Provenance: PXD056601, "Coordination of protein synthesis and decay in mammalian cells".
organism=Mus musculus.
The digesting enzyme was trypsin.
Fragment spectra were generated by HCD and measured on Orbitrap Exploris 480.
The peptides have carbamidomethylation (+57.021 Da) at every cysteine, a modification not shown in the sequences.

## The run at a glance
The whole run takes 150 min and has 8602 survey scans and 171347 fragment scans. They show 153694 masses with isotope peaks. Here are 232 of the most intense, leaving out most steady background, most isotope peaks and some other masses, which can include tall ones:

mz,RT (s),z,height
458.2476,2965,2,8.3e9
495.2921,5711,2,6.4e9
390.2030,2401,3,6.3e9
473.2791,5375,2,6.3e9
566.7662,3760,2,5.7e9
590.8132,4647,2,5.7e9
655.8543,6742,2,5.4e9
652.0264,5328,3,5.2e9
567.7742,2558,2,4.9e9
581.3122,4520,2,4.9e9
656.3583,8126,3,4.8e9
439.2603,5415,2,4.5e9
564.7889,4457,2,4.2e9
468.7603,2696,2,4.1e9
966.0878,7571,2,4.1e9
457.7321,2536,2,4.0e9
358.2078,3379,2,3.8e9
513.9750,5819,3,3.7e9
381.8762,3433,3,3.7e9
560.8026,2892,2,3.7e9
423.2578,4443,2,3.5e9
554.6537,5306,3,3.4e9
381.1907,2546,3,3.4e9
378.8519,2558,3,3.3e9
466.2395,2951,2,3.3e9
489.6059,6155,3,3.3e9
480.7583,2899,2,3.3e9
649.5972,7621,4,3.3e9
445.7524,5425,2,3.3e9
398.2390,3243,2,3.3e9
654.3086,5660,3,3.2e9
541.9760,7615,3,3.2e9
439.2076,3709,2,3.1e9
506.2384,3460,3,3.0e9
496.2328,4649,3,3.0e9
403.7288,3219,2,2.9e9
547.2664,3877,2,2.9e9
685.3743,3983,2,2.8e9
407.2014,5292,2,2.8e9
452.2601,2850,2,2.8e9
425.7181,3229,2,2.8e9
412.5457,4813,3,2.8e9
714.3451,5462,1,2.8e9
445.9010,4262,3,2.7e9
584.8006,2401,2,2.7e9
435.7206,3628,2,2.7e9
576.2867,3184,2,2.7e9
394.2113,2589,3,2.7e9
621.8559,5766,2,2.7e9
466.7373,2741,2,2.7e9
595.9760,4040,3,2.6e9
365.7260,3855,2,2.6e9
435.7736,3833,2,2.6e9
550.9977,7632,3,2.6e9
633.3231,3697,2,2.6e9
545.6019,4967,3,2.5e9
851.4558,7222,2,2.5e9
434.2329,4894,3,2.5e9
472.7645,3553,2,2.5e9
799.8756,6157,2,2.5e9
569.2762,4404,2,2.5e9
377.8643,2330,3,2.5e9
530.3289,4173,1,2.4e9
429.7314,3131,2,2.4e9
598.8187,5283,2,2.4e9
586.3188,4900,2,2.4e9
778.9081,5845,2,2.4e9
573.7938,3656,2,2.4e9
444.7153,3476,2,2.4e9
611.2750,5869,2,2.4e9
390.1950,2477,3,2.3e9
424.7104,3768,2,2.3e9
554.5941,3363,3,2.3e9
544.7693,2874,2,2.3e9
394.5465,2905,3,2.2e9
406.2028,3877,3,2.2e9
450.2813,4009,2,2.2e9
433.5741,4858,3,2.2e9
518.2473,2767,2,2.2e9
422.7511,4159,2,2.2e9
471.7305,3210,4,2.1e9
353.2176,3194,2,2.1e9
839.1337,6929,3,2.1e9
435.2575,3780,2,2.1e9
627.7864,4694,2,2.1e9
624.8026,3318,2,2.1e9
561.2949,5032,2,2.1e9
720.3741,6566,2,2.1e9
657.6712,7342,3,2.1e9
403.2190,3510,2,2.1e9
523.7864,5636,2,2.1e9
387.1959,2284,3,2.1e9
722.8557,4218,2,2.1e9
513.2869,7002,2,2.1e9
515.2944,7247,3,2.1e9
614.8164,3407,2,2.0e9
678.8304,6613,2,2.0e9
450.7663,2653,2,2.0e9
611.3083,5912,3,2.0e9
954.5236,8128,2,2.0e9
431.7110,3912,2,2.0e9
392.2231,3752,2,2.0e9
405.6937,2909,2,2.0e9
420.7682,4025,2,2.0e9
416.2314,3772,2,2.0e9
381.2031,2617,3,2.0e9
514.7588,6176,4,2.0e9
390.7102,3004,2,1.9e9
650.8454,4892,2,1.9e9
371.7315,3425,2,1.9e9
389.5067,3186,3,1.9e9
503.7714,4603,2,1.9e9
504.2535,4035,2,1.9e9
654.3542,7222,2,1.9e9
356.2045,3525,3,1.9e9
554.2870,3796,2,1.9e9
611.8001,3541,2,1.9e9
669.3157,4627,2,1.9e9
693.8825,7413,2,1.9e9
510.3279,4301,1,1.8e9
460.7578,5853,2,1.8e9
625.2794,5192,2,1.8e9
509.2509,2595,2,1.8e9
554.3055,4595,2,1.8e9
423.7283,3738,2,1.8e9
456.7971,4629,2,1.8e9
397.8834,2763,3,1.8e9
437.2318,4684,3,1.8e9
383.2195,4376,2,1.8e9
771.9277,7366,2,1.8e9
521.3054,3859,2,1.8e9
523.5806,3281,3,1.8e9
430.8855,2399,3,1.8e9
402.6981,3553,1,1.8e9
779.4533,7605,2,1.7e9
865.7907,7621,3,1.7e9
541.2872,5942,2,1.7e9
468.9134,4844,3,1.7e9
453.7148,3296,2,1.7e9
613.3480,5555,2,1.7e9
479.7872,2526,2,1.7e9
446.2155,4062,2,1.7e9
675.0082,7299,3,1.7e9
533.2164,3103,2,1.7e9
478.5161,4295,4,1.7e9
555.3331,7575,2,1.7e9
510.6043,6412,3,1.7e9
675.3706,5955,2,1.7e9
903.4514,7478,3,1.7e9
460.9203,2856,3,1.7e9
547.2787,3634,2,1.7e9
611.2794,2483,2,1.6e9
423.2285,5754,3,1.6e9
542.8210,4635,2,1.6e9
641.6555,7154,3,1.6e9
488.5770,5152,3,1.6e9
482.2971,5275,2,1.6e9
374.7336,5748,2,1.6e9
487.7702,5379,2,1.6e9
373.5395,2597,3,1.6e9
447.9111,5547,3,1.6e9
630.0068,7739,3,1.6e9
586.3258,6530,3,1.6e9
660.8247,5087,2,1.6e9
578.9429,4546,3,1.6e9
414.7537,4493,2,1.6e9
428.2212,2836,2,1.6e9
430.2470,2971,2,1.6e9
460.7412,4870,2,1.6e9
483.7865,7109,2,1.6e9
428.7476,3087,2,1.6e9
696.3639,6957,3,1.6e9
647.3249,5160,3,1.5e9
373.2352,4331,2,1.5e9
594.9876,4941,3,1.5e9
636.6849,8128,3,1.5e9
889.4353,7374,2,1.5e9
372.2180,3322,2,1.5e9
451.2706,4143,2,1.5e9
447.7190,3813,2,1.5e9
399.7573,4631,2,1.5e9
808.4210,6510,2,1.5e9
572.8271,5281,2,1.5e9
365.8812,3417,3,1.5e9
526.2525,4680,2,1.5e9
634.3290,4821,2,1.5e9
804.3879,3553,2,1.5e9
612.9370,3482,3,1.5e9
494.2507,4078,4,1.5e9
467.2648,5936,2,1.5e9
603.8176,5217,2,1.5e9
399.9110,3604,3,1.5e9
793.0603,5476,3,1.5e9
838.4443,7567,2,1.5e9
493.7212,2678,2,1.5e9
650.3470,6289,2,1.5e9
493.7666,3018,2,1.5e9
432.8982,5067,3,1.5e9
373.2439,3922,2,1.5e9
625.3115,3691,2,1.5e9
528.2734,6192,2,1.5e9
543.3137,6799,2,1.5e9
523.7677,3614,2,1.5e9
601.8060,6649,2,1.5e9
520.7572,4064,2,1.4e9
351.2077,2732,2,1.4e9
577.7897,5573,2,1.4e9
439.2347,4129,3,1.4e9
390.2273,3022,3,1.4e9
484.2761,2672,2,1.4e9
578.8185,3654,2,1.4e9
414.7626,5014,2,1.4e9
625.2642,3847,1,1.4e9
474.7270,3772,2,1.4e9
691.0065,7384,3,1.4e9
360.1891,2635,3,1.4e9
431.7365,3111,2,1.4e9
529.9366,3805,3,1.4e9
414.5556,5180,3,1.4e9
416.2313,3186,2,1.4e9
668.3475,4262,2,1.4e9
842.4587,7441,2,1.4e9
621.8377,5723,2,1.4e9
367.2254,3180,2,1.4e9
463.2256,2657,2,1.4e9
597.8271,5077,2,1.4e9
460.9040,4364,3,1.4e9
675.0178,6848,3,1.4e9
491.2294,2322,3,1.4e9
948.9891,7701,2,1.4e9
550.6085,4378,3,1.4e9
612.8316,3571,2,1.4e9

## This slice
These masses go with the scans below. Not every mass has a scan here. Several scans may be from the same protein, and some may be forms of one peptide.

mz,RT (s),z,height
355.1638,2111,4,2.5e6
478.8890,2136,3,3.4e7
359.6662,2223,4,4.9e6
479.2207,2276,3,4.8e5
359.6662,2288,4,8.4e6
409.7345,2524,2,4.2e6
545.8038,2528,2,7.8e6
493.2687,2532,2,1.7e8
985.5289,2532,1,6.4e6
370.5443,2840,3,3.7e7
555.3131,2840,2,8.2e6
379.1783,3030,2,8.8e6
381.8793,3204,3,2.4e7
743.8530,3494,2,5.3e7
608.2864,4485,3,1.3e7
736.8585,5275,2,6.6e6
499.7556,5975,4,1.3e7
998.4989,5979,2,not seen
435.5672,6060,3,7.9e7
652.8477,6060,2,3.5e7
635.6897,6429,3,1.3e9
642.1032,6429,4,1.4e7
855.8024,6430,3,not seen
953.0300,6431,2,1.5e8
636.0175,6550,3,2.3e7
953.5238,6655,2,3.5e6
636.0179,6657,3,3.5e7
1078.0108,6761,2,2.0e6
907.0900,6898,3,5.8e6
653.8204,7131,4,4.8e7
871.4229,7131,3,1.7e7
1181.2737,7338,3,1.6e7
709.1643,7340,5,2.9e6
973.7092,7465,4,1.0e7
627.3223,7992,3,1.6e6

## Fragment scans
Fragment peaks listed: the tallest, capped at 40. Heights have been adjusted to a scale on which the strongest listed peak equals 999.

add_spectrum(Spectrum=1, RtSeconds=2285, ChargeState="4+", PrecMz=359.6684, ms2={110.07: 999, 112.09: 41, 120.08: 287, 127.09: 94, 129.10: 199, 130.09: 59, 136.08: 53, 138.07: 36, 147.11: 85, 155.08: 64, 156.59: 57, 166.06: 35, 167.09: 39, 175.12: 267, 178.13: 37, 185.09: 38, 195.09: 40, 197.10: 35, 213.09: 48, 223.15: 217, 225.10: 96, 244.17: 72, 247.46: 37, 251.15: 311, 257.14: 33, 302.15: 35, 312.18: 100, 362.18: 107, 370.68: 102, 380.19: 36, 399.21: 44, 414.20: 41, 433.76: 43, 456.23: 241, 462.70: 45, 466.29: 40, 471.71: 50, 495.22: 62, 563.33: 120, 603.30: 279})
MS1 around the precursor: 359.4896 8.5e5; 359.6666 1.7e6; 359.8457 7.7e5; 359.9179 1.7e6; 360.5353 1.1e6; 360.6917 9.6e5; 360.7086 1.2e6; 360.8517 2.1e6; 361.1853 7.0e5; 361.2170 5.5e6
Leading candidate: HLENN[Deamidated]SHFGSHR, probability 50%; HLEN[Deamidated]NSHFGSHR, probability 40%
The doubt is over which residue is modified.
Fragments explained for the leading candidate: 175.12 y1; 312.18 y2; 156.59 y2^2+; 399.21 y3; 456.23 y4; 603.30 y5; 302.15 y5^2+; 370.68 y6^2+; 247.46 y6^3+; 414.20 y7^2+; 471.71 y8^2+; 251.15 b2; 380.19 b3; 462.70 y8-H2O^2+; 362.18 b3-H2O; 223.15 a2; 197.10 int. SH-CO; 225.10 int. SH; 110.07 imm H; 112.09 imm R-NH3; 120.08 imm F

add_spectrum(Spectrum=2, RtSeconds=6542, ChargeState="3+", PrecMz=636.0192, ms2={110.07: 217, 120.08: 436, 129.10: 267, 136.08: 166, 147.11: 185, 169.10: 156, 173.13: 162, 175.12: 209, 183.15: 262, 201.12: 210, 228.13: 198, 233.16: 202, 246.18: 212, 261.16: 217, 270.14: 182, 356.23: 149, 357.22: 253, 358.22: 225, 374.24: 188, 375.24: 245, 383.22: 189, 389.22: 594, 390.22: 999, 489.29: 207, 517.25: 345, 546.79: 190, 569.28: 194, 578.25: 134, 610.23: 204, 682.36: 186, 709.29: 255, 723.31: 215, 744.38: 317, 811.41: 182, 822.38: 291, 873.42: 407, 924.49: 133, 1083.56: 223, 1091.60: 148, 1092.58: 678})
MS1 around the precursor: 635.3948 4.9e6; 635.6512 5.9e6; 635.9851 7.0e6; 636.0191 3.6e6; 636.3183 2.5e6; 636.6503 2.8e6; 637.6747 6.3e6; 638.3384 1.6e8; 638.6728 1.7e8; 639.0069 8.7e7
Leading candidate: ISSVQSIVPALEIAN[Deamidated]AHR, probability 90%
Peaks accounted for: 175.12 y1; 383.22 y3; 569.28 y5; 682.36 y6; 811.41 y7; 924.49 y8; 1092.58 y10; 546.79 y10^2+; 201.12 b2; 270.14 b3-H2O; 173.13 a2; 110.07 imm H

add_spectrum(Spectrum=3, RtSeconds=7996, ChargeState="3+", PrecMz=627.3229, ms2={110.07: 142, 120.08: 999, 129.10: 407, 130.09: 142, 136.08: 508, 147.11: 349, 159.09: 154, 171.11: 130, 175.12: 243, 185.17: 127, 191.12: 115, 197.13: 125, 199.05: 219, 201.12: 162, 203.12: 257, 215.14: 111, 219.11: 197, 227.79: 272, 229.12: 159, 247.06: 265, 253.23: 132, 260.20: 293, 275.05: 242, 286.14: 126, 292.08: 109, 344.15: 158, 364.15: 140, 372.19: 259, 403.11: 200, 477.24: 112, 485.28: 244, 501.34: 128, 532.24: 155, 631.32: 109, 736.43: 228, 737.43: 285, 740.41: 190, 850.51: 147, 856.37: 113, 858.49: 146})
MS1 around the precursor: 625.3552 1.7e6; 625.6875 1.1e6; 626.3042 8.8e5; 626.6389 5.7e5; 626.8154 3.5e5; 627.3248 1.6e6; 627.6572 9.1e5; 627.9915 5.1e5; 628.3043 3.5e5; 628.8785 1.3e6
Leading candidate: M[Oxidation]VVDAVMM[Oxidation]LDELLQLK, probability 50%; M[Oxidation]VVDAVM[Oxidation]MLDELLQLK, probability 40%
The doubt is over which residue is modified.
Fragments explained for the leading candidate: 147.11 y1; 260.20 y2; 501.34 y4; 858.49 y7; 532.24 b5; 631.32 b6; 129.10 y1-H2O; 130.09 y1-NH3; 219.11 a2

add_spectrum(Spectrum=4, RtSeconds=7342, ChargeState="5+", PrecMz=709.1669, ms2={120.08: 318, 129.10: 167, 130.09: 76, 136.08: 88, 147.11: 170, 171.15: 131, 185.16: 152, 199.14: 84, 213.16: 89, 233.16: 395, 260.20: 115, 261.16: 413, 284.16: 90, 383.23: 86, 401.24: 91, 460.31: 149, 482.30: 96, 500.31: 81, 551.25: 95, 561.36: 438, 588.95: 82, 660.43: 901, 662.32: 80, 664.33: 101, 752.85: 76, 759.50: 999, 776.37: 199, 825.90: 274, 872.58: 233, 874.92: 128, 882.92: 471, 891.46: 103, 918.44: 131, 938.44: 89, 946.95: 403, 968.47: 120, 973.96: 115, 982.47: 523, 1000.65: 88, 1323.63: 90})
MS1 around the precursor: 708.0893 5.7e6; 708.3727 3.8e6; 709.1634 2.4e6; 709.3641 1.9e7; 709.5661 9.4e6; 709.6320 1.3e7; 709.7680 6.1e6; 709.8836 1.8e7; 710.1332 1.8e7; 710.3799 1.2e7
Leading candidate: QSKPVTTPEEIAQVATISANGDKDIGNIISDAMK, probability 60%
Peaks accounted for: 147.11 y1; 551.25 y5; 664.33 y6; 891.46 y8; 874.92 y17^2+; 129.10 y1-H2O; 130.09 y1-NH3
Probably co-isolated: LFLNEDDKPHNPMVNAGAIVVTSLIK [z=4] - 260.20 y2; 261.16 b2; 460.31 y4; 561.36 y5; 660.43 y6; 759.50 y7; 872.58 y8; 1323.63 b11

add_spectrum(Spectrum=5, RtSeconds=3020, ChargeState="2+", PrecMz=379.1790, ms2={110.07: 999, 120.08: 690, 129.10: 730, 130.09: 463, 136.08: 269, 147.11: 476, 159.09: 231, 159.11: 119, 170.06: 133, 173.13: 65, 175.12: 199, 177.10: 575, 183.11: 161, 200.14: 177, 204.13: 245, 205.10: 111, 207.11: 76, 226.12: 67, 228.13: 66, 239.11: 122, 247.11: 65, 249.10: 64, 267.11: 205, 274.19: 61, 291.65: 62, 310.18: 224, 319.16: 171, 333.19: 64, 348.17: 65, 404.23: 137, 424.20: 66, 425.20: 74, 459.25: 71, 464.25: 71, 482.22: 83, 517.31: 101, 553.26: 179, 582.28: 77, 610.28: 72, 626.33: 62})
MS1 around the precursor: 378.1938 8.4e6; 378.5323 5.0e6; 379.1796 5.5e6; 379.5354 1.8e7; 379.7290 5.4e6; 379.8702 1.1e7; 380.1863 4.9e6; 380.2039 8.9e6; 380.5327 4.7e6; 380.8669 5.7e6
Leading candidate: GFAYDGK, probability 99%
Peaks accounted for: 147.11 y1; 204.13 y2; 319.16 y3; 482.22 y4; 553.26 y5; 205.10 b2; 129.10 y1-H2O; 130.09 y1-NH3; 177.10 a2; 120.08 imm F; 136.08 imm Y

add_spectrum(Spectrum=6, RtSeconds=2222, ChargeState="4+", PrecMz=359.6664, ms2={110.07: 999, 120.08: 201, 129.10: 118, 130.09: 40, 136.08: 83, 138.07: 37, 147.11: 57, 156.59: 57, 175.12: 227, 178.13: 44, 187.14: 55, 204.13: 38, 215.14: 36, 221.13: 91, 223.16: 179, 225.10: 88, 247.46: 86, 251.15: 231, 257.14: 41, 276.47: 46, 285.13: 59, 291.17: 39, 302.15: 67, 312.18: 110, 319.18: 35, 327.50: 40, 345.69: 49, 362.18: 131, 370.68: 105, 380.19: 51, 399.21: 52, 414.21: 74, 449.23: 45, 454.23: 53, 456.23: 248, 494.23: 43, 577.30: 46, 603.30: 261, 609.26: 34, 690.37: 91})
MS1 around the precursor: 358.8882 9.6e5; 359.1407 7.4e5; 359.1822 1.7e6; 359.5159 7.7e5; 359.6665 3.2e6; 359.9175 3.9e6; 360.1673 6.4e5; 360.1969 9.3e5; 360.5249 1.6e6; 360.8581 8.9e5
Leading candidate: HLENN[Deamidated]SHFGSHR, probability 90%; HLEN[Deamidated]NSHFGSHR, probability 5%
The doubt is over which residue is modified.
Fragments explained for the leading candidate: 175.12 y1; 312.18 y2; 156.59 y2^2+; 399.21 y3; 456.23 y4; 603.30 y5; 302.15 y5^2+; 370.68 y6^2+; 247.46 y6^3+; 276.47 y7^3+; 251.15 b2; 380.19 b3; 494.23 b4; 609.26 b5; 362.18 b3-H2O; 223.16 a2; 225.10 int. SH; 257.14 int. HF-CO; 285.13 int. HF; 110.07 imm H; 120.08 imm F

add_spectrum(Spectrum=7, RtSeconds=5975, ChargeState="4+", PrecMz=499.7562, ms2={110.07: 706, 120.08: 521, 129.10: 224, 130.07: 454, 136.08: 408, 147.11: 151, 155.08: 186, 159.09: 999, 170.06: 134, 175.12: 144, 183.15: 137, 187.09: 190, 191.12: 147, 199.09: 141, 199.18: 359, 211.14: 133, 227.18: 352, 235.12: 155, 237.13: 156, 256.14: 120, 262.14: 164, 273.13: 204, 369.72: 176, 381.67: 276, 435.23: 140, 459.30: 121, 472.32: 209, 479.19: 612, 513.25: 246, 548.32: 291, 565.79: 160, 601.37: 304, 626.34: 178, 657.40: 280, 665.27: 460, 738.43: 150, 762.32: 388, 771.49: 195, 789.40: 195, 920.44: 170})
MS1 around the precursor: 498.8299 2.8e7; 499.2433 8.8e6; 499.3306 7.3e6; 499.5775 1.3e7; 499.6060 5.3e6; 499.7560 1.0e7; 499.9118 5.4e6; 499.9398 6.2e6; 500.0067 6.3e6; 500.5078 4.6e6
Leading candidate: NWVYSHDGVSLHELLAR, probability 90%
Peaks accounted for: 175.12 y1; 472.32 y4; 601.37 y5; 738.43 y6; 369.72 y6^2+; 273.13 a2; 110.07 imm H; 136.08 imm Y; 159.09 imm W
Probably co-isolated: TPHVLWPWGCDK [z=3] - 147.11 y1; 262.14 y2; 435.23 b4; 479.19 y4; 548.32 b5; 665.27 y5; 762.32 y6

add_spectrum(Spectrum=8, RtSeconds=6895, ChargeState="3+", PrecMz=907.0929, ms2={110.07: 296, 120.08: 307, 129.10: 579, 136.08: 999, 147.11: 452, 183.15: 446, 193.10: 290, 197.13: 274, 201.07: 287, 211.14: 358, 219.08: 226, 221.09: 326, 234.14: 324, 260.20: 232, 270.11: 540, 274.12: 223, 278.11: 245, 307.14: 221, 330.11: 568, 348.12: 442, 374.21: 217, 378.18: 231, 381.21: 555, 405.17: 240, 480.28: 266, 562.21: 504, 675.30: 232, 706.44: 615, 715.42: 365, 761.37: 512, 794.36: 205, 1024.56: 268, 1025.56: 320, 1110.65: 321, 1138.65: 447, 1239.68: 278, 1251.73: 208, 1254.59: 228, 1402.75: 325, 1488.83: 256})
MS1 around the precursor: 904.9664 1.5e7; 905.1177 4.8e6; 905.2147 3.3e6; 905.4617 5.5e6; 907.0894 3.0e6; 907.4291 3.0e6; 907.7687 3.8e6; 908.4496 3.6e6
Leading candidate: MSELCIDFNKNLNEDDTSLVFSK, probability 90%
Peaks accounted for: 147.11 y1; 234.14 y2; 381.21 y3; 480.28 y4; 1254.59 y11; 219.08 b2; 348.12 b3; 129.10 y1-H2O; 201.07 b2-H2O; 330.11 b3-H2O; 120.08 imm F

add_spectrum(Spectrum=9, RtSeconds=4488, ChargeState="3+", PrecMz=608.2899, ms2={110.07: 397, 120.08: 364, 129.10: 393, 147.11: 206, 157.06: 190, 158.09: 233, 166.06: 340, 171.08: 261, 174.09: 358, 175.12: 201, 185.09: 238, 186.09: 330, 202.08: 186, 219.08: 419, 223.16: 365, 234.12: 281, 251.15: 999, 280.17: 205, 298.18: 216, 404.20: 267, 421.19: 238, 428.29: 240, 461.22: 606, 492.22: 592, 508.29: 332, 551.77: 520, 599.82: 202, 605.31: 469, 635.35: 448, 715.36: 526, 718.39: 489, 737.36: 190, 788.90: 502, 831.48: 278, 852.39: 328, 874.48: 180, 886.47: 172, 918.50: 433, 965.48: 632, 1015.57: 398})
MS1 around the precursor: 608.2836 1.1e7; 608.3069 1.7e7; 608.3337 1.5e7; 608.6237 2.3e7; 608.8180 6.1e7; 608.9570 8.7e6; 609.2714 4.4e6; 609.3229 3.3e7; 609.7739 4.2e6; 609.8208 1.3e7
Leading candidate: DMFCAGRVPEEDLKR, probability 90%
Peaks accounted for: 175.12 y1; 886.47 y7; 599.82 y10^2+; 635.35 y11^2+; 715.36 y12^2+; 788.90 y13^2+; 158.09 y1-NH3; 219.08 a2; 120.08 imm F
Probably co-isolated: NSPSLLIACNK [z=2] - 147.11 y1; 202.08 b2; 421.19 y3; 492.22 y4; 605.31 y5; 718.39 y6; 831.48 y7; 918.50 y8; 1015.57 y9

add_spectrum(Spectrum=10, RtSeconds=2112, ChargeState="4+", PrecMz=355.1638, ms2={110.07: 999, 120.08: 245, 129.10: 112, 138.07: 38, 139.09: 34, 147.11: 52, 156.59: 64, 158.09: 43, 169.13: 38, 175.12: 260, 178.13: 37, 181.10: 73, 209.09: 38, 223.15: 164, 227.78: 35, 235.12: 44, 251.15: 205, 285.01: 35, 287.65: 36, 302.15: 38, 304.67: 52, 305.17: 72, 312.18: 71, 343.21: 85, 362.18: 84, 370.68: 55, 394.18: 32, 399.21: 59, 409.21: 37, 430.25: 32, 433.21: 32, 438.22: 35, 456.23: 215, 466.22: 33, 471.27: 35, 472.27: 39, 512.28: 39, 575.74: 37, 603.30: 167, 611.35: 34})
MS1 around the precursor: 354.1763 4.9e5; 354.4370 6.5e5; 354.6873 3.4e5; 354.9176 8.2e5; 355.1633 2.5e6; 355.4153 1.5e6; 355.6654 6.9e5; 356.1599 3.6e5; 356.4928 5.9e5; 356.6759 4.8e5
Leading candidate: HLENN[Ammonia-loss]SHFGSHR, probability 35%; HLEN[Ammonia-loss]NSHFGSHR, probability 35%
The doubt is over which residue is modified.
Fragments explained for the leading candidate: 175.12 y1; 312.18 y2; 156.59 y2^2+; 399.21 y3; 456.23 y4; 603.30 y5; 302.15 y5^2+; 370.68 y6^2+; 251.15 b2; 158.09 y1-NH3; 438.22 y4-H2O; 362.18 b3-H2O; 223.15 a2; 110.07 imm H; 120.08 imm F

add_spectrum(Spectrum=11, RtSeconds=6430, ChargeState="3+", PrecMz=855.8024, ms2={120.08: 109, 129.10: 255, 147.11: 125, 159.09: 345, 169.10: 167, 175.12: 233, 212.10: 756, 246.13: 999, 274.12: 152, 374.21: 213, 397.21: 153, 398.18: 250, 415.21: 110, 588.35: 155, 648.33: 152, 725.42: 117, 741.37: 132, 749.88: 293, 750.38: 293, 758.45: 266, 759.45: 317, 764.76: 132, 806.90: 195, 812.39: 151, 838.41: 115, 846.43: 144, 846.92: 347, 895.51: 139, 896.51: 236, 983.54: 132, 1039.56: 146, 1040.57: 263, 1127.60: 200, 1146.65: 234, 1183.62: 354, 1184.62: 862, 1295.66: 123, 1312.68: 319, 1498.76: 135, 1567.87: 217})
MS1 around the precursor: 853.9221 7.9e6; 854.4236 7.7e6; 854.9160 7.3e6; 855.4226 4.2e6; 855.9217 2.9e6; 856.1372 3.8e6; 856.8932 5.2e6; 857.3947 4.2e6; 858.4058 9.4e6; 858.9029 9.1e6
Leading candidate: CIPALDSLKPANEDQKIGIEIIK, probability 60%
Peaks accounted for: 147.11 y1; 1567.87 y14; 1146.65 y21^2+; 764.76 y21^3+; 274.12 b2; 129.10 y1-H2O; 896.51 y16-NH3^2+; 246.13 a2

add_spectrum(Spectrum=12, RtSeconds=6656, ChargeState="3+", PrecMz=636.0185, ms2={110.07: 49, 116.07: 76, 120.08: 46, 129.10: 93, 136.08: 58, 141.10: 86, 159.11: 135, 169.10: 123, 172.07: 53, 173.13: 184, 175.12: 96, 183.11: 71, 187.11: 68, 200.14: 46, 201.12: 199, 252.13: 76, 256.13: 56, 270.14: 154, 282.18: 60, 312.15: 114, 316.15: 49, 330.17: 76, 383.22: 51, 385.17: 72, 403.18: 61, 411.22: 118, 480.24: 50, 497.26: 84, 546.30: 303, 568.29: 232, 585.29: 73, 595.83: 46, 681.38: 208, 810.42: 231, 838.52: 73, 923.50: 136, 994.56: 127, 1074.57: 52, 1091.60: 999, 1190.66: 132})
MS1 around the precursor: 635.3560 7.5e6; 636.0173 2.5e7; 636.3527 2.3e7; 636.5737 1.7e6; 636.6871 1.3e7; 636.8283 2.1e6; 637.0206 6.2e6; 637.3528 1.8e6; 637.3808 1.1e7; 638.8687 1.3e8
Leading candidate: ISSVQ[Deamidated]SIVPALEIANAHR, probability 70%; ISSVQSIVPALEIANAHR picked at isotope +1, probability 25%
The extra dalton could be deamidation or an isotope peak.
Fragments explained for the leading candidate: 175.12 y1; 497.26 y4; 568.29 y5; 681.38 y6; 810.42 y7; 923.50 y8; 1091.60 y10; 546.30 y10^2+; 1190.66 y11; 595.83 y11^2+; 201.12 b2; 1074.57 y10-NH3; 183.11 b2-H2O; 270.14 b3-H2O; 585.29 b6-H2O; 173.13 a2; 141.10 int. PA-CO; 159.11 int. SV-CO; 169.10 int. PA; 187.11 int. SV; 282.18 int. PAL; 316.15 int. SVQ[Deamidated]; 330.17 int. Q[Deamidated]SI; 403.18 int. SSVQ[Deamidated]; 411.22 int. PALE; 110.07 imm H

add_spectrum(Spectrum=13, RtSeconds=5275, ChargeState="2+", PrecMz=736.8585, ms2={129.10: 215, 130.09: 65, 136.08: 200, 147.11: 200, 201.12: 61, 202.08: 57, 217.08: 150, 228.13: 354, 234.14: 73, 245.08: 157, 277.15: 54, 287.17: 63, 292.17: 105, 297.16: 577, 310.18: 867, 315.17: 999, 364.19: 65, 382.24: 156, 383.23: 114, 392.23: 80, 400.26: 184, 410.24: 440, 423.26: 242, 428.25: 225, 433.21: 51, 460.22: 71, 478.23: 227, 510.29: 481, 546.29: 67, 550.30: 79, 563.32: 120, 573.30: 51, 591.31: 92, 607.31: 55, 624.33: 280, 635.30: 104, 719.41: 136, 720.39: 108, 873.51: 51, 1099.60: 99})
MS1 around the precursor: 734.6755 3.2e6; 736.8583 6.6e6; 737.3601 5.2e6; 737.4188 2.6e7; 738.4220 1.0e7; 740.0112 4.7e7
Leading candidate: DEEPEDINIAISK, probability 90%
Peaks accounted for: 147.11 y1; 234.14 y2; 873.51 y8; 1099.60 y10; 550.30 y10^2+; 245.08 b2; 129.10 y1-H2O; 130.09 y1-NH3; 400.26 y4-H2O; 428.25 y8-H2O^2+; 217.08 a2

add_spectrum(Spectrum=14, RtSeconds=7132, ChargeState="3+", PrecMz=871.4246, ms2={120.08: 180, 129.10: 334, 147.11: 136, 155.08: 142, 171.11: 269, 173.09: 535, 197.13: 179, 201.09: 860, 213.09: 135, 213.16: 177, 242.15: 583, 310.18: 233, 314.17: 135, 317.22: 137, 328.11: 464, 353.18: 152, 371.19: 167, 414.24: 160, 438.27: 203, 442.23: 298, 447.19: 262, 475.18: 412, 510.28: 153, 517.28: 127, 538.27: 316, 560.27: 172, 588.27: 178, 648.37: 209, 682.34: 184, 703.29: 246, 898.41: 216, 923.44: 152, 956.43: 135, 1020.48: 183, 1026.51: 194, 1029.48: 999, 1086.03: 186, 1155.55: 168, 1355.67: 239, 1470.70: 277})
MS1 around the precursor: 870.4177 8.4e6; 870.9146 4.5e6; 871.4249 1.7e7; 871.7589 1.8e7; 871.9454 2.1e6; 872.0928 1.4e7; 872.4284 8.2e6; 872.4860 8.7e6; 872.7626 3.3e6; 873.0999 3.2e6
Leading candidate: AELGALPDDFIDSLEKTDEDKYK, probability 99%
Peaks accounted for: 147.11 y1; 310.18 y2; 438.27 y3; 682.34 y5; 898.41 y7; 1026.51 y8; 1155.55 y9; 1355.67 y11; 1470.70 y12; 923.44 y15^2+; 1086.03 y18^2+; 201.09 b2; 314.17 b3; 371.19 b4; 442.23 b5; 1029.48 b10; 129.10 y1-H2O; 1020.48 y17-H2O^2+; 353.18 b4-H2O; 173.09 a2; 414.24 a5; 171.11 int. LG; 213.09 int. PD; 242.15 int. LGA; 328.11 int. PDD; 475.18 int. PDDF; 588.27 int. PDDFI; 703.29 int. PDDFID; 120.08 imm F

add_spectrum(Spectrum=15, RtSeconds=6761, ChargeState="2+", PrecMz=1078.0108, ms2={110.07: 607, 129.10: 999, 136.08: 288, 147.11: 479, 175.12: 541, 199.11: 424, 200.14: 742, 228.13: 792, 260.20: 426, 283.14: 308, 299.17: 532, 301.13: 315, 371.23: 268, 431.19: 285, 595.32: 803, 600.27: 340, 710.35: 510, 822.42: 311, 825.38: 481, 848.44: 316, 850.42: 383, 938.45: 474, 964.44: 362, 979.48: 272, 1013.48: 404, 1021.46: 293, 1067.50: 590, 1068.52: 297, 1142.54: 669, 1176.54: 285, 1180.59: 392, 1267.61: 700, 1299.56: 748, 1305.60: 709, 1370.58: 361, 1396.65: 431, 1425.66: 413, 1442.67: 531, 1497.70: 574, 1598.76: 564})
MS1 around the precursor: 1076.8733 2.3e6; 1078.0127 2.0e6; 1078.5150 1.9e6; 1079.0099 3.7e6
Leading candidate: INAWDLHYYMTQTEELK, probability 99%
Peaks accounted for: 147.11 y1; 260.20 y2; 848.44 y7; 979.48 y8; 1142.54 y9; 1305.60 y10; 1442.67 y11; 964.44 y15^2+; 1021.46 y16^2+; 228.13 b2; 299.17 b3; 600.27 b5; 850.42 b7; 1013.48 b8; 1176.54 b9; 129.10 y1-H2O; 371.23 y3-H2O; 200.14 a2; 822.42 a7; 301.13 int. HY; 110.07 imm H; 136.08 imm Y

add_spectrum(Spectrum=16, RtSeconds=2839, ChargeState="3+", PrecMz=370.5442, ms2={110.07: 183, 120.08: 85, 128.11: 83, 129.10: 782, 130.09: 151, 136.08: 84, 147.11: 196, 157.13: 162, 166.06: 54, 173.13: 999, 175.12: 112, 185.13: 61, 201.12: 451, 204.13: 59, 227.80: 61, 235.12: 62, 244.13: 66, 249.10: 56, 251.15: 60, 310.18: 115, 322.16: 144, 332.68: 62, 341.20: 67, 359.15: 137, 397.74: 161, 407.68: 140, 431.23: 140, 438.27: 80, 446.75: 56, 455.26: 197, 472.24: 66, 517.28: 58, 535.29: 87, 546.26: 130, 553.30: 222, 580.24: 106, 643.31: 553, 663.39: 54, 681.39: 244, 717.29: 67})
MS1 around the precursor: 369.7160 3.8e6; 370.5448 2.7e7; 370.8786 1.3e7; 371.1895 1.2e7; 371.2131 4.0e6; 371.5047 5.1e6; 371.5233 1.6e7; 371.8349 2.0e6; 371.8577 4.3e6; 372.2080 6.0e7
Leading candidate: SIDLKDKYK, probability 99%
Peaks accounted for: 147.11 y1; 310.18 y2; 438.27 y3; 553.30 y4; 681.39 y5; 341.20 y5^2+; 397.74 y6^2+; 455.26 y7^2+; 201.12 b2; 129.10 y1-H2O; 130.09 y1-NH3; 535.29 y4-H2O; 663.39 y5-H2O; 332.68 y5-NH3^2+; 173.13 a2; 244.13 int. KD; 472.24 int. DLKD; 136.08 imm Y

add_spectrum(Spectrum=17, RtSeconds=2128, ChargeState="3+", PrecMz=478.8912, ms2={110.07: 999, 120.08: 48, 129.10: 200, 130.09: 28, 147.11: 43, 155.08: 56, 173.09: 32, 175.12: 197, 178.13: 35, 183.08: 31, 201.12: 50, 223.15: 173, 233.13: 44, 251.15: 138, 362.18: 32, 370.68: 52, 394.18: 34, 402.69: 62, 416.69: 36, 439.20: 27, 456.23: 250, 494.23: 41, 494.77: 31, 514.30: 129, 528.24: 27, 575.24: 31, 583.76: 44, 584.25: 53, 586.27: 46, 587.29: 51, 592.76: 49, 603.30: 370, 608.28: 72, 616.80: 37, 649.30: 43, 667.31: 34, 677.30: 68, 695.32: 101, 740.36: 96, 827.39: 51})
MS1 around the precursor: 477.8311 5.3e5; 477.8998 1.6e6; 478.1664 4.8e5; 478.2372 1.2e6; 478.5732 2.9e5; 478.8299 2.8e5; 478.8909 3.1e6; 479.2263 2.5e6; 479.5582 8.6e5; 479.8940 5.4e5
Relative to scan 6, this peptide measures about 0.98 Da lighter. Recurring here: scan 6's b2, b4, y1, y4, y5 and y6^2+. Moved by the same mass: scan 6's b5 to 608.28.
Leading candidate: HLENNSHFGSHR, probability 99%
Peaks accounted for: 175.12 y1; 456.23 y4; 603.30 y5; 740.36 y6; 370.68 y6^2+; 827.39 y7; 528.24 y9^2+; 592.76 y10^2+; 649.30 y11^2+; 251.15 b2; 494.23 b4; 608.28 b5; 416.69 b7^2+; 439.20 y4-NH3; 586.27 y5-NH3; 583.76 y10-H2O^2+; 584.25 y10-NH3^2+; 362.18 b3-H2O; 677.30 b6-H2O; 223.15 a2; 110.07 imm H; 120.08 imm F

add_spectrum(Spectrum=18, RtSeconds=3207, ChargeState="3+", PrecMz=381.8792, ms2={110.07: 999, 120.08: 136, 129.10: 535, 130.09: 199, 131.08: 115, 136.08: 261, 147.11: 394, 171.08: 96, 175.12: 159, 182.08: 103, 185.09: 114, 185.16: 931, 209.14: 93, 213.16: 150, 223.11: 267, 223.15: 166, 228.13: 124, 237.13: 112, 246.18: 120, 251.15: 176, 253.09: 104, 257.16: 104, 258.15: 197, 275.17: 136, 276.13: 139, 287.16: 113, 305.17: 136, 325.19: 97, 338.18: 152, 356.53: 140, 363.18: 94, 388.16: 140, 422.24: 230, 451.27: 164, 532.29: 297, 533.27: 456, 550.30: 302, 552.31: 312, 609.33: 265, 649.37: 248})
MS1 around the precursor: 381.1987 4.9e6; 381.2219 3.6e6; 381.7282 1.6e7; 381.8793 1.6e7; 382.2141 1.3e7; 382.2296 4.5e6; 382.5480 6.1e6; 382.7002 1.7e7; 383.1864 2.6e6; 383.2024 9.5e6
Leading candidate: NGLHLPEHVK, probability 90%
Peaks accounted for: 147.11 y1; 246.18 y2; 609.33 y5; 305.17 y5^2+; 287.16 y7^3+; 129.10 y1-H2O; 130.09 y1-NH3; 257.16 a3; 110.07 imm H

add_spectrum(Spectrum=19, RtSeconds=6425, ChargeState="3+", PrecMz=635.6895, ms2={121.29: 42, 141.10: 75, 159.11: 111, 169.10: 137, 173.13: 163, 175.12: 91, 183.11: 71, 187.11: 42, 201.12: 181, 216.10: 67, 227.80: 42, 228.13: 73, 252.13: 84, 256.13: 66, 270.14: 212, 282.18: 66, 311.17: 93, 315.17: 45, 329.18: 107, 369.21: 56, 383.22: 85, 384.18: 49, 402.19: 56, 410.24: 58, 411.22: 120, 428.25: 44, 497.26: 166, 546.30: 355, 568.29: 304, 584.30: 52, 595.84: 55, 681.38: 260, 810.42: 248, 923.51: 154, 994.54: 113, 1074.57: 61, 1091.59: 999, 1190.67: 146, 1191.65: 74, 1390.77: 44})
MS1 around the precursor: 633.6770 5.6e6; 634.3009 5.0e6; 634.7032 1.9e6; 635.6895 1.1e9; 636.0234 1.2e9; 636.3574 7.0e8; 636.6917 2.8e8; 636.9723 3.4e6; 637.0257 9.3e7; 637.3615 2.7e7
Compared with scan 2, the neutral mass is about 0.99 Da lighter. Shared peaks include that scan's b2 and y1. Shifted by that mass: that scan's y5 to 568.29, y6 to 681.38, y7 to 810.42, y8 to 923.51, y10 to 1091.59.
Leading candidate: ISSVQSIVPALEIANAHR, probability 99%
Peaks accounted for: 175.12 y1; 497.26 y4; 568.29 y5; 681.38 y6; 810.42 y7; 923.51 y8; 994.54 y9; 1091.59 y10; 546.30 y10^2+; 1190.67 y11; 595.84 y11^2+; 1390.77 y13; 201.12 b2; 1074.57 y10-NH3; 183.11 b2-H2O; 270.14 b3-H2O; 369.21 b4-H2O; 584.30 b6-H2O; 173.13 a2; 141.10 int. PA-CO; 159.11 int. SV-CO; 169.10 int. PA; 187.11 int. SV; 216.10 int. QS; 228.13 int. VQ; 282.18 int. PAL; 311.17 int. QSI-H2O; 315.17 int. SVQ; 329.18 int. QSI; 402.19 int. SSVQ; 411.22 int. PALE; 428.25 int. VQSI

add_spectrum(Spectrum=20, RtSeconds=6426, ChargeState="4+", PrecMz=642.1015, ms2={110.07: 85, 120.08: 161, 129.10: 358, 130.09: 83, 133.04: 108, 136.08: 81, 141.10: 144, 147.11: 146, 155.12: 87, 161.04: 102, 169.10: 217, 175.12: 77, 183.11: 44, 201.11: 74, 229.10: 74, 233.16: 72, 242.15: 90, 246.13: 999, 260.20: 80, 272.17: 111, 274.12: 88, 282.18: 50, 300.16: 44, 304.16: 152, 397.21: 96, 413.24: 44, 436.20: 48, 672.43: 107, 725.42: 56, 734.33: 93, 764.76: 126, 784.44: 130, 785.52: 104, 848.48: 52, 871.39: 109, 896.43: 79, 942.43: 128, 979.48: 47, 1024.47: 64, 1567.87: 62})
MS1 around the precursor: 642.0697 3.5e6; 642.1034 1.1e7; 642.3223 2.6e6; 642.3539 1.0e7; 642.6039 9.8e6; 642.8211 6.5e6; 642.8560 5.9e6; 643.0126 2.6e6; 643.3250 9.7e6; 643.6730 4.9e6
Leading candidate: CIPALDSLKPANEDQKIGIEIIK, probability 90%
Peaks accounted for: 147.11 y1; 260.20 y2; 672.43 y6; 785.52 y7; 1567.87 y14; 784.44 y14^2+; 848.48 y15^2+; 764.76 y21^3+; 274.12 b2; 129.10 y1-H2O; 130.09 y1-NH3; 133.04 a1; 246.13 a2; 141.10 int. PA-CO; 169.10 int. PA; 282.18 int. IPA; 300.16 int. ALD; 397.21 int. PALD; 413.24 int. IGIE

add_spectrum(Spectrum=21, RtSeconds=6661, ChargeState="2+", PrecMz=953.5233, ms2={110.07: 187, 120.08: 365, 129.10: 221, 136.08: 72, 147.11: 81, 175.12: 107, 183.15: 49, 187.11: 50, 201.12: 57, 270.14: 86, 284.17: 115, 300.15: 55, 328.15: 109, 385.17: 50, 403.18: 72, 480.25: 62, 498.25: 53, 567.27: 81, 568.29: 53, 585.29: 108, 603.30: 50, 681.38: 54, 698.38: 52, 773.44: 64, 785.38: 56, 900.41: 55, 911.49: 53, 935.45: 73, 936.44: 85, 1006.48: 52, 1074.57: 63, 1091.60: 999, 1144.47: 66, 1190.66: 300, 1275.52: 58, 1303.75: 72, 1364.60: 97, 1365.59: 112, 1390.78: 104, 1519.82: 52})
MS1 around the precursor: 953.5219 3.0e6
Relative to scan 19, this peptide measures about 0.99 Da heavier. Shared peaks include scan 19's b2, y1, y6, y10, y11 and y13.
Leading candidate: ISSVQ[Deamidated]SIVPALEIANAHR, probability 99%
Peaks accounted for: 175.12 y1; 681.38 y6; 1091.60 y10; 1190.66 y11; 1303.75 y12; 1390.78 y13; 1519.82 y14; 201.12 b2; 603.30 b6; 1074.57 y10-NH3; 270.14 b3-H2O; 498.25 b5-H2O; 585.29 b6-H2O; 698.38 b7-H2O; 187.11 int. SV; 403.18 int. SSVQ[Deamidated]; 110.07 imm H

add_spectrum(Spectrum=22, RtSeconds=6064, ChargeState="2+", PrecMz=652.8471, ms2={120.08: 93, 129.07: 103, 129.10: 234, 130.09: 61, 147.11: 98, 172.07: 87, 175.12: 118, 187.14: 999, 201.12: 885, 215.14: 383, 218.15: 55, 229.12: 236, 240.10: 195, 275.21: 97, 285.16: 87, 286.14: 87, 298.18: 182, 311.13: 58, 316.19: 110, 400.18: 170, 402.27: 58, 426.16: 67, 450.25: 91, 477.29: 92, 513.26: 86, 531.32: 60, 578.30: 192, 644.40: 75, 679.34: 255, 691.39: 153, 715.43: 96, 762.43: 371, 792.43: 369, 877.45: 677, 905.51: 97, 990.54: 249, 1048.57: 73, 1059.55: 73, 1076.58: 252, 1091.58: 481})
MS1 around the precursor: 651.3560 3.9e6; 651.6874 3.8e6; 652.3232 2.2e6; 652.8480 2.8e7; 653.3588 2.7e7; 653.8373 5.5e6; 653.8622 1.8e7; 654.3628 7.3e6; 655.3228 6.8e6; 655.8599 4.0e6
Leading candidate: DIGNIISDAMKK, probability 99%
Peaks accounted for: 147.11 y1; 275.21 y2; 477.29 y4; 679.34 y6; 792.43 y7; 905.51 y8; 1076.58 y10; 229.12 b2; 286.14 b3; 400.18 b4; 513.26 b5; 129.10 y1-H2O; 130.09 y1-NH3; 1059.55 y10-NH3; 201.12 a2; 285.16 int. IGN
Probably co-isolated: EQADFAIEALAK [z=2] - 218.15 y2; 402.27 y4; 531.32 y5; 644.40 y6; 715.43 y7; 1048.57 y10

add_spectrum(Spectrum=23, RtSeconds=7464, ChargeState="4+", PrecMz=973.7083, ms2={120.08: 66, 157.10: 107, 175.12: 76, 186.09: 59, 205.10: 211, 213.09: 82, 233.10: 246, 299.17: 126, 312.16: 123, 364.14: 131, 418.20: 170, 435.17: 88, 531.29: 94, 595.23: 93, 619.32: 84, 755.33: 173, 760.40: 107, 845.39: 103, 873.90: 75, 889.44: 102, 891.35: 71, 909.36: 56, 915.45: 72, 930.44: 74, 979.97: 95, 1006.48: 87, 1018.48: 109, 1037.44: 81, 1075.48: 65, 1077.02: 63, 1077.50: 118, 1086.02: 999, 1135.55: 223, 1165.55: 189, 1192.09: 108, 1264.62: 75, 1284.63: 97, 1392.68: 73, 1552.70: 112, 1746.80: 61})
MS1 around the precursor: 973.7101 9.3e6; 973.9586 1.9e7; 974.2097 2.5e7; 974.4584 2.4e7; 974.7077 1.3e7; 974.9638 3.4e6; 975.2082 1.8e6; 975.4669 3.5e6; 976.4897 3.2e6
Leading candidate: TMMACGGSIQTSVNALVPDVLGHCQVFEETQIGGER, probability 99%
Peaks accounted for: 175.12 y1; 418.20 y4; 531.29 y5; 760.40 y7; 889.44 y8; 1018.48 y9; 1165.55 y10; 1264.62 y11; 1392.68 y12; 1552.70 y13; 845.39 y14^2+; 1746.80 y15; 873.90 y15^2+; 930.44 y16^2+; 979.97 y17^2+; 1086.02 y19^2+; 1135.55 y20^2+; 1192.09 y21^2+; 1284.63 y23^2+; 233.10 b2; 364.14 b3; 435.17 b4; 909.36 b9; 1077.02 y19-H2O^2+; 1077.50 y19-NH3^2+; 891.35 b9-H2O; 205.10 a2; 186.09 int. NA; 213.09 int. PD; 299.17 int. NAL; 312.16 int. VPD; 619.32 int. PDVLGH; 120.08 imm F

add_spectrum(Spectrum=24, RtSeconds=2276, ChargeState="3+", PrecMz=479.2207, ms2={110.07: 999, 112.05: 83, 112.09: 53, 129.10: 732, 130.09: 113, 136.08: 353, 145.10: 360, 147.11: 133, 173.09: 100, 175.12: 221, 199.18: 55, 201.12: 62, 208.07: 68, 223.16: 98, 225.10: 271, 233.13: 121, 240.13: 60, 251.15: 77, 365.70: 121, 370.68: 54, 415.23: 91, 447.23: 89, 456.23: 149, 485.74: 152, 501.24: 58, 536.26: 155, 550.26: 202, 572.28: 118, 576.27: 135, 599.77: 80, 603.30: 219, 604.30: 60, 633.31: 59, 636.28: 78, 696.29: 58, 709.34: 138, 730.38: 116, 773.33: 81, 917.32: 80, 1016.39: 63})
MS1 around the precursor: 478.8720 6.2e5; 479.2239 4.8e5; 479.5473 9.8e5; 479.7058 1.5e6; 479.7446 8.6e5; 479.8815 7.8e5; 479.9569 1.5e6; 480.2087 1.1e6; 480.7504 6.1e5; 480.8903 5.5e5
Leading candidate: HLENN[Deamidated]SHFGSHR, probability 50%; HLEN[Deamidated]NSHFGSHR, probability 30%
The doubt is over which residue is modified.
Fragments explained for the leading candidate: 175.12 y1; 456.23 y4; 603.30 y5; 370.68 y6^2+; 251.15 b2; 696.29 b6; 223.16 a2; 110.07 imm H; 112.09 imm R-NH3

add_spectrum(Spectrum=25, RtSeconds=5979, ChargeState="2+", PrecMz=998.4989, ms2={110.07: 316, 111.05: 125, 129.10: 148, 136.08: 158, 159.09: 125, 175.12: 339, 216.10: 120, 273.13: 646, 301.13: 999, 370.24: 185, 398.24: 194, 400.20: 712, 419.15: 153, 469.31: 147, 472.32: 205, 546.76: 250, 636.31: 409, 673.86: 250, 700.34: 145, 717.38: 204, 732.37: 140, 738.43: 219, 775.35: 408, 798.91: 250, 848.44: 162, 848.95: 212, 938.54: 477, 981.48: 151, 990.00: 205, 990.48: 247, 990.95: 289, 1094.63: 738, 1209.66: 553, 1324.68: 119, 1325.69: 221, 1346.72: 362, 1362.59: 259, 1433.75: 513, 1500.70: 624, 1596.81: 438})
Leading candidate: NWVYSHDGVSLHELLAR, probability 90%
Peaks accounted for: 175.12 y1; 472.32 y4; 938.54 y8; 1094.63 y10; 1209.66 y11; 1346.72 y12; 673.86 y12^2+; 1433.75 y13; 717.38 y13^2+; 1596.81 y14; 798.91 y14^2+; 848.44 y15^2+; 301.13 b2; 400.20 b3; 273.13 a2; 990.00 p-NH3^2+; 110.07 imm H; 136.08 imm Y; 159.09 imm W; 848.95 y15^2+ 13C

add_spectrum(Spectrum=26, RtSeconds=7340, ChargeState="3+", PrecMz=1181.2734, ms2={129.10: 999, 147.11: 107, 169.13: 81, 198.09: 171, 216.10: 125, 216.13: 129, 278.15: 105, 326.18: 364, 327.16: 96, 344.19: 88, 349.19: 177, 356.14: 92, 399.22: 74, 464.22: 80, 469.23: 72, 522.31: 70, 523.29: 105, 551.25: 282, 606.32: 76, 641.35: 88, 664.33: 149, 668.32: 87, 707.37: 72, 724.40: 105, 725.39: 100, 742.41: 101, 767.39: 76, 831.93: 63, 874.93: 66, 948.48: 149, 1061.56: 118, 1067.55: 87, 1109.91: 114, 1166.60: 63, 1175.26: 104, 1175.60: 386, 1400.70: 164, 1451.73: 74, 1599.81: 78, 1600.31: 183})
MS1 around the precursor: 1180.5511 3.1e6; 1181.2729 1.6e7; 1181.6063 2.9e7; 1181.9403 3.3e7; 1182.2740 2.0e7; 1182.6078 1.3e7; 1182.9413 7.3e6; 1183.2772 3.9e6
Leading candidate: QSKPVTTPEEIAQVATISANGDKDIGNIISDAMK, probability 90%
Peaks accounted for: 147.11 y1; 278.15 y2; 349.19 y3; 464.22 y4; 551.25 y5; 664.33 y6; 948.48 y9; 1061.56 y10; 874.93 y17^2+; 1166.60 y23^2+; 1400.70 y27^2+; 1599.81 y31^2+; 216.10 b2; 344.19 b3; 742.41 b7; 129.10 y1-H2O; 198.09 b2-H2O; 326.18 b3-H2O; 327.16 b3-NH3; 522.31 b5-H2O; 523.29 b5-NH3; 724.40 b7-H2O; 725.39 b7-NH3; 831.93 b16-H2O^2+; 1175.26 p-H2O^3+; 1175.60 p-NH3^3+; 216.13 int. SK; 356.14 int. PEE; 399.22 int. PVTT; 469.23 int. PEEI; 668.32 int. PEEIAQ; 1600.31 y31^2+ 13C

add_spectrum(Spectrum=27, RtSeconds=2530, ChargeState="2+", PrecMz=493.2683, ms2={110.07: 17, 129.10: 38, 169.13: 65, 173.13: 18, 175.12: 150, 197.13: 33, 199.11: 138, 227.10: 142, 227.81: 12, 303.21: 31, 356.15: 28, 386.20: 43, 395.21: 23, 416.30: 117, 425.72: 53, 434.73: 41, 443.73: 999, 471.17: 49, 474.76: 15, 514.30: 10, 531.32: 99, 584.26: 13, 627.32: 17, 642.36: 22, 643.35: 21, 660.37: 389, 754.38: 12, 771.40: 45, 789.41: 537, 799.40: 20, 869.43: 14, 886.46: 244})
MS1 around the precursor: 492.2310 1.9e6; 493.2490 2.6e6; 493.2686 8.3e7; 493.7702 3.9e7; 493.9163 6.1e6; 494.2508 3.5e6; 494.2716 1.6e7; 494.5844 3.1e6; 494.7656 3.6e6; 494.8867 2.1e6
Leading candidate: VPEEDLKR, probability 99%
Peaks accounted for: 175.12 y1; 303.21 y2; 416.30 y3; 531.32 y4; 660.37 y5; 789.41 y6; 395.21 y6^2+; 886.46 y7; 443.73 y7^2+; 197.13 b2; 514.30 y4-NH3; 642.36 y5-H2O; 771.40 y6-H2O; 386.20 y6-H2O^2+; 869.43 y7-NH3; 434.73 y7-H2O^2+; 169.13 a2; 199.11 int. PE-CO; 227.10 int. PE; 471.17 int. PEED; 584.26 int. PEEDL

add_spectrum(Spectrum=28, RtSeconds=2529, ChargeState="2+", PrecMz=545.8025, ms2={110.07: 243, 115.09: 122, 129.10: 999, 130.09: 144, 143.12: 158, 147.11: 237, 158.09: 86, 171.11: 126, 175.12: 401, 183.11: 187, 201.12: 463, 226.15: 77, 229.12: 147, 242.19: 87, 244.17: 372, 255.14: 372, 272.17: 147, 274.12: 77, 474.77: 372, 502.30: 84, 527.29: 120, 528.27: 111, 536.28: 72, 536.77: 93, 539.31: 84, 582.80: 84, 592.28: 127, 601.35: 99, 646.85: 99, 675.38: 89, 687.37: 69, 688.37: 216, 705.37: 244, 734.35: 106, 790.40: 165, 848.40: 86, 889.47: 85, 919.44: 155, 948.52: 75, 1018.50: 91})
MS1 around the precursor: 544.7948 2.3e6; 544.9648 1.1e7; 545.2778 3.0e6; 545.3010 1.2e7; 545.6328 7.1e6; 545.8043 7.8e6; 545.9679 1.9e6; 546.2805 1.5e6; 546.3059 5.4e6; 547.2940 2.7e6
Leading candidate: AAPGAHTGAIPK, probability 90%
Peaks accounted for: 147.11 y1; 244.17 y2; 948.52 y10; 474.77 y10^2+; 734.35 b9; 129.10 y1-H2O; 130.09 y1-NH3; 226.15 y2-H2O; 115.09 a2; 110.07 imm H

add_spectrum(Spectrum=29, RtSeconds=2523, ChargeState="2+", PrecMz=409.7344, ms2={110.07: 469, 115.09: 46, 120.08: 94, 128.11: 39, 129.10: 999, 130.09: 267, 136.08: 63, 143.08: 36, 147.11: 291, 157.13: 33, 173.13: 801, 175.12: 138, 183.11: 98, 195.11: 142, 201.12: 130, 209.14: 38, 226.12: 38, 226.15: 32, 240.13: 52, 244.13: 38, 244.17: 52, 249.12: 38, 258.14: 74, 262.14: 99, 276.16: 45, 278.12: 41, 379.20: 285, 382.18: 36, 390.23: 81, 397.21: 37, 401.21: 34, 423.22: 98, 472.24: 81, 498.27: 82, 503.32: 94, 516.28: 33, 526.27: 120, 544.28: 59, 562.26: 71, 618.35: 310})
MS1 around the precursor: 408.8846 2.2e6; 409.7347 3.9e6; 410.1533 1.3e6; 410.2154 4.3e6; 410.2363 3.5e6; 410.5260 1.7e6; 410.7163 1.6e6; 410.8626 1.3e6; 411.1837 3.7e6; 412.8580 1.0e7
Compared with scan 16, the neutral mass is about 291.16 Da lighter. Shared peaks include that scan's b2 and y1. Moved by the same mass: scan 16's y4 to 262.14 (y2 here), y5 to 390.23 (y3 here).
Leading candidate: SIDLKDK, probability 95%; SLDLKDK, probability 5%
Mass alone cannot separate the I and L versions.
Fragments explained for the leading candidate: 147.11 y1; 262.14 y2; 390.23 y3; 503.32 y4; 618.35 y5; 201.12 b2; 129.10 y1-H2O; 130.09 y1-NH3; 244.13 y2-H2O; 183.11 b2-H2O; 173.13 a2; 472.24 int. DLKD

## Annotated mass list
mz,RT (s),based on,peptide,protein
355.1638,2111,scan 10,HLENN[Ammonia-loss]SHFGSHR (only a guess),"Dhx9, if the peptide is right"
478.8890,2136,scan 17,HLENNSHFGSHR,Dhx9
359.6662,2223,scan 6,HLENN[Deamidated]SHFGSHR (site uncertain),Dhx9
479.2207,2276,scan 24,HLENN[Deamidated]SHFGSHR (only a guess),"Dhx9, if the peptide is right"
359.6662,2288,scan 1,HLENN[Deamidated]SHFGSHR (site uncertain),Dhx9
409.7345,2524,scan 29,SIDLKDK,Hspd1 (or a close relative)
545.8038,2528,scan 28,AAPGAHTGAIPK,Armcx2
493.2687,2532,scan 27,VPEEDLKR,Cct7
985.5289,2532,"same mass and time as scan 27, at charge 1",VPEEDLKR,Cct7
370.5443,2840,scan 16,SIDLKDKYK,Hspd1
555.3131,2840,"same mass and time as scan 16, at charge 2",SIDLKDKYK,Hspd1
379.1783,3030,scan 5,GFAYDGK,Nln
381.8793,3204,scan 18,NGLHLPEHVK,Nln
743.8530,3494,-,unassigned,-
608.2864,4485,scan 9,DMFCAGRVPEEDLKR,Cct7
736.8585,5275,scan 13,DEEPEDINIAISK,Kct2 (or a close relative)
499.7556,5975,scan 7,NWVYSHDGVSLHELLAR,Fxn
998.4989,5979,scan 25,NWVYSHDGVSLHELLAR,Fxn
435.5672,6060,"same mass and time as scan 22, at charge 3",DIGNIISDAMKK,Hspd1
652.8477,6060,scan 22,DIGNIISDAMKK,Hspd1
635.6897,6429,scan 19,ISSVQSIVPALEIANAHR,Hspd1
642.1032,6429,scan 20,CIPALDSLKPANEDQKIGIEIIK,Hspd1
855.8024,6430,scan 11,CIPALDSLKPANEDQKIGIEIIK (uncertain),"Hspd1, if the peptide is right"
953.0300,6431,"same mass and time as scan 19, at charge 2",ISSVQSIVPALEIANAHR,Hspd1
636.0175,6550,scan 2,ISSVQSIVPALEIAN[Deamidated]AHR,Hspd1
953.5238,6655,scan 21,ISSVQ[Deamidated]SIVPALEIANAHR,Hspd1
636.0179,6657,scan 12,ISSVQ[Deamidated]SIVPALEIANAHR (uncertain),Hspd1
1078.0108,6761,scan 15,INAWDLHYYMTQTEELK,Nln
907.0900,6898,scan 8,MSELCIDFNKNLNEDDTSLVFSK,Nln
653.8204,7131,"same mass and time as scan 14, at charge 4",AELGALPDDFIDSLEKTDEDKYK,Nln
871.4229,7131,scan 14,AELGALPDDFIDSLEKTDEDKYK,Nln
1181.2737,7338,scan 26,QSKPVTTPEEIAQVATISANGDKDIGNIISDAMK,Hspd1
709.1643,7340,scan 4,QSKPVTTPEEIAQVATISANGDKDIGNIISDAMK (uncertain),"Hspd1, if the peptide is right"
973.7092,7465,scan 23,TMMACGGSIQTSVNALVPDVLGHCQVFEETQIGGER,Cct7
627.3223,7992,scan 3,M[Oxidation]VVDAVMM[Oxidation]LDELLQLK (site uncertain),Cct7

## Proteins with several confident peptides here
- Scans 2, 12, 16, 19, 20, 21, 22, 26 and 29: 6 peptides of 60 kDa heat shock protein, mitochondrial (Hspd1, P63038). These scans cover residues 83-91, 158-192, 251-268 and 447-469 of its 573 residues. 1 of the peptides could also come from a close relative. Scans 4 and 11 may belong here too.
- Scans 3, 9, 23 and 27: 4 peptides of T-complex protein 1 subunit eta (Cct7, P80313). These scans cover residues 178-193 and 307-357 of its 544 residues.
- Scans 5, 8, 14, 15 and 18: 5 peptides of Neurolysin, mitochondrial (Nln, Q91YP2). These scans cover residues 176-185, 195-240 and 349-372 of its 704 residues.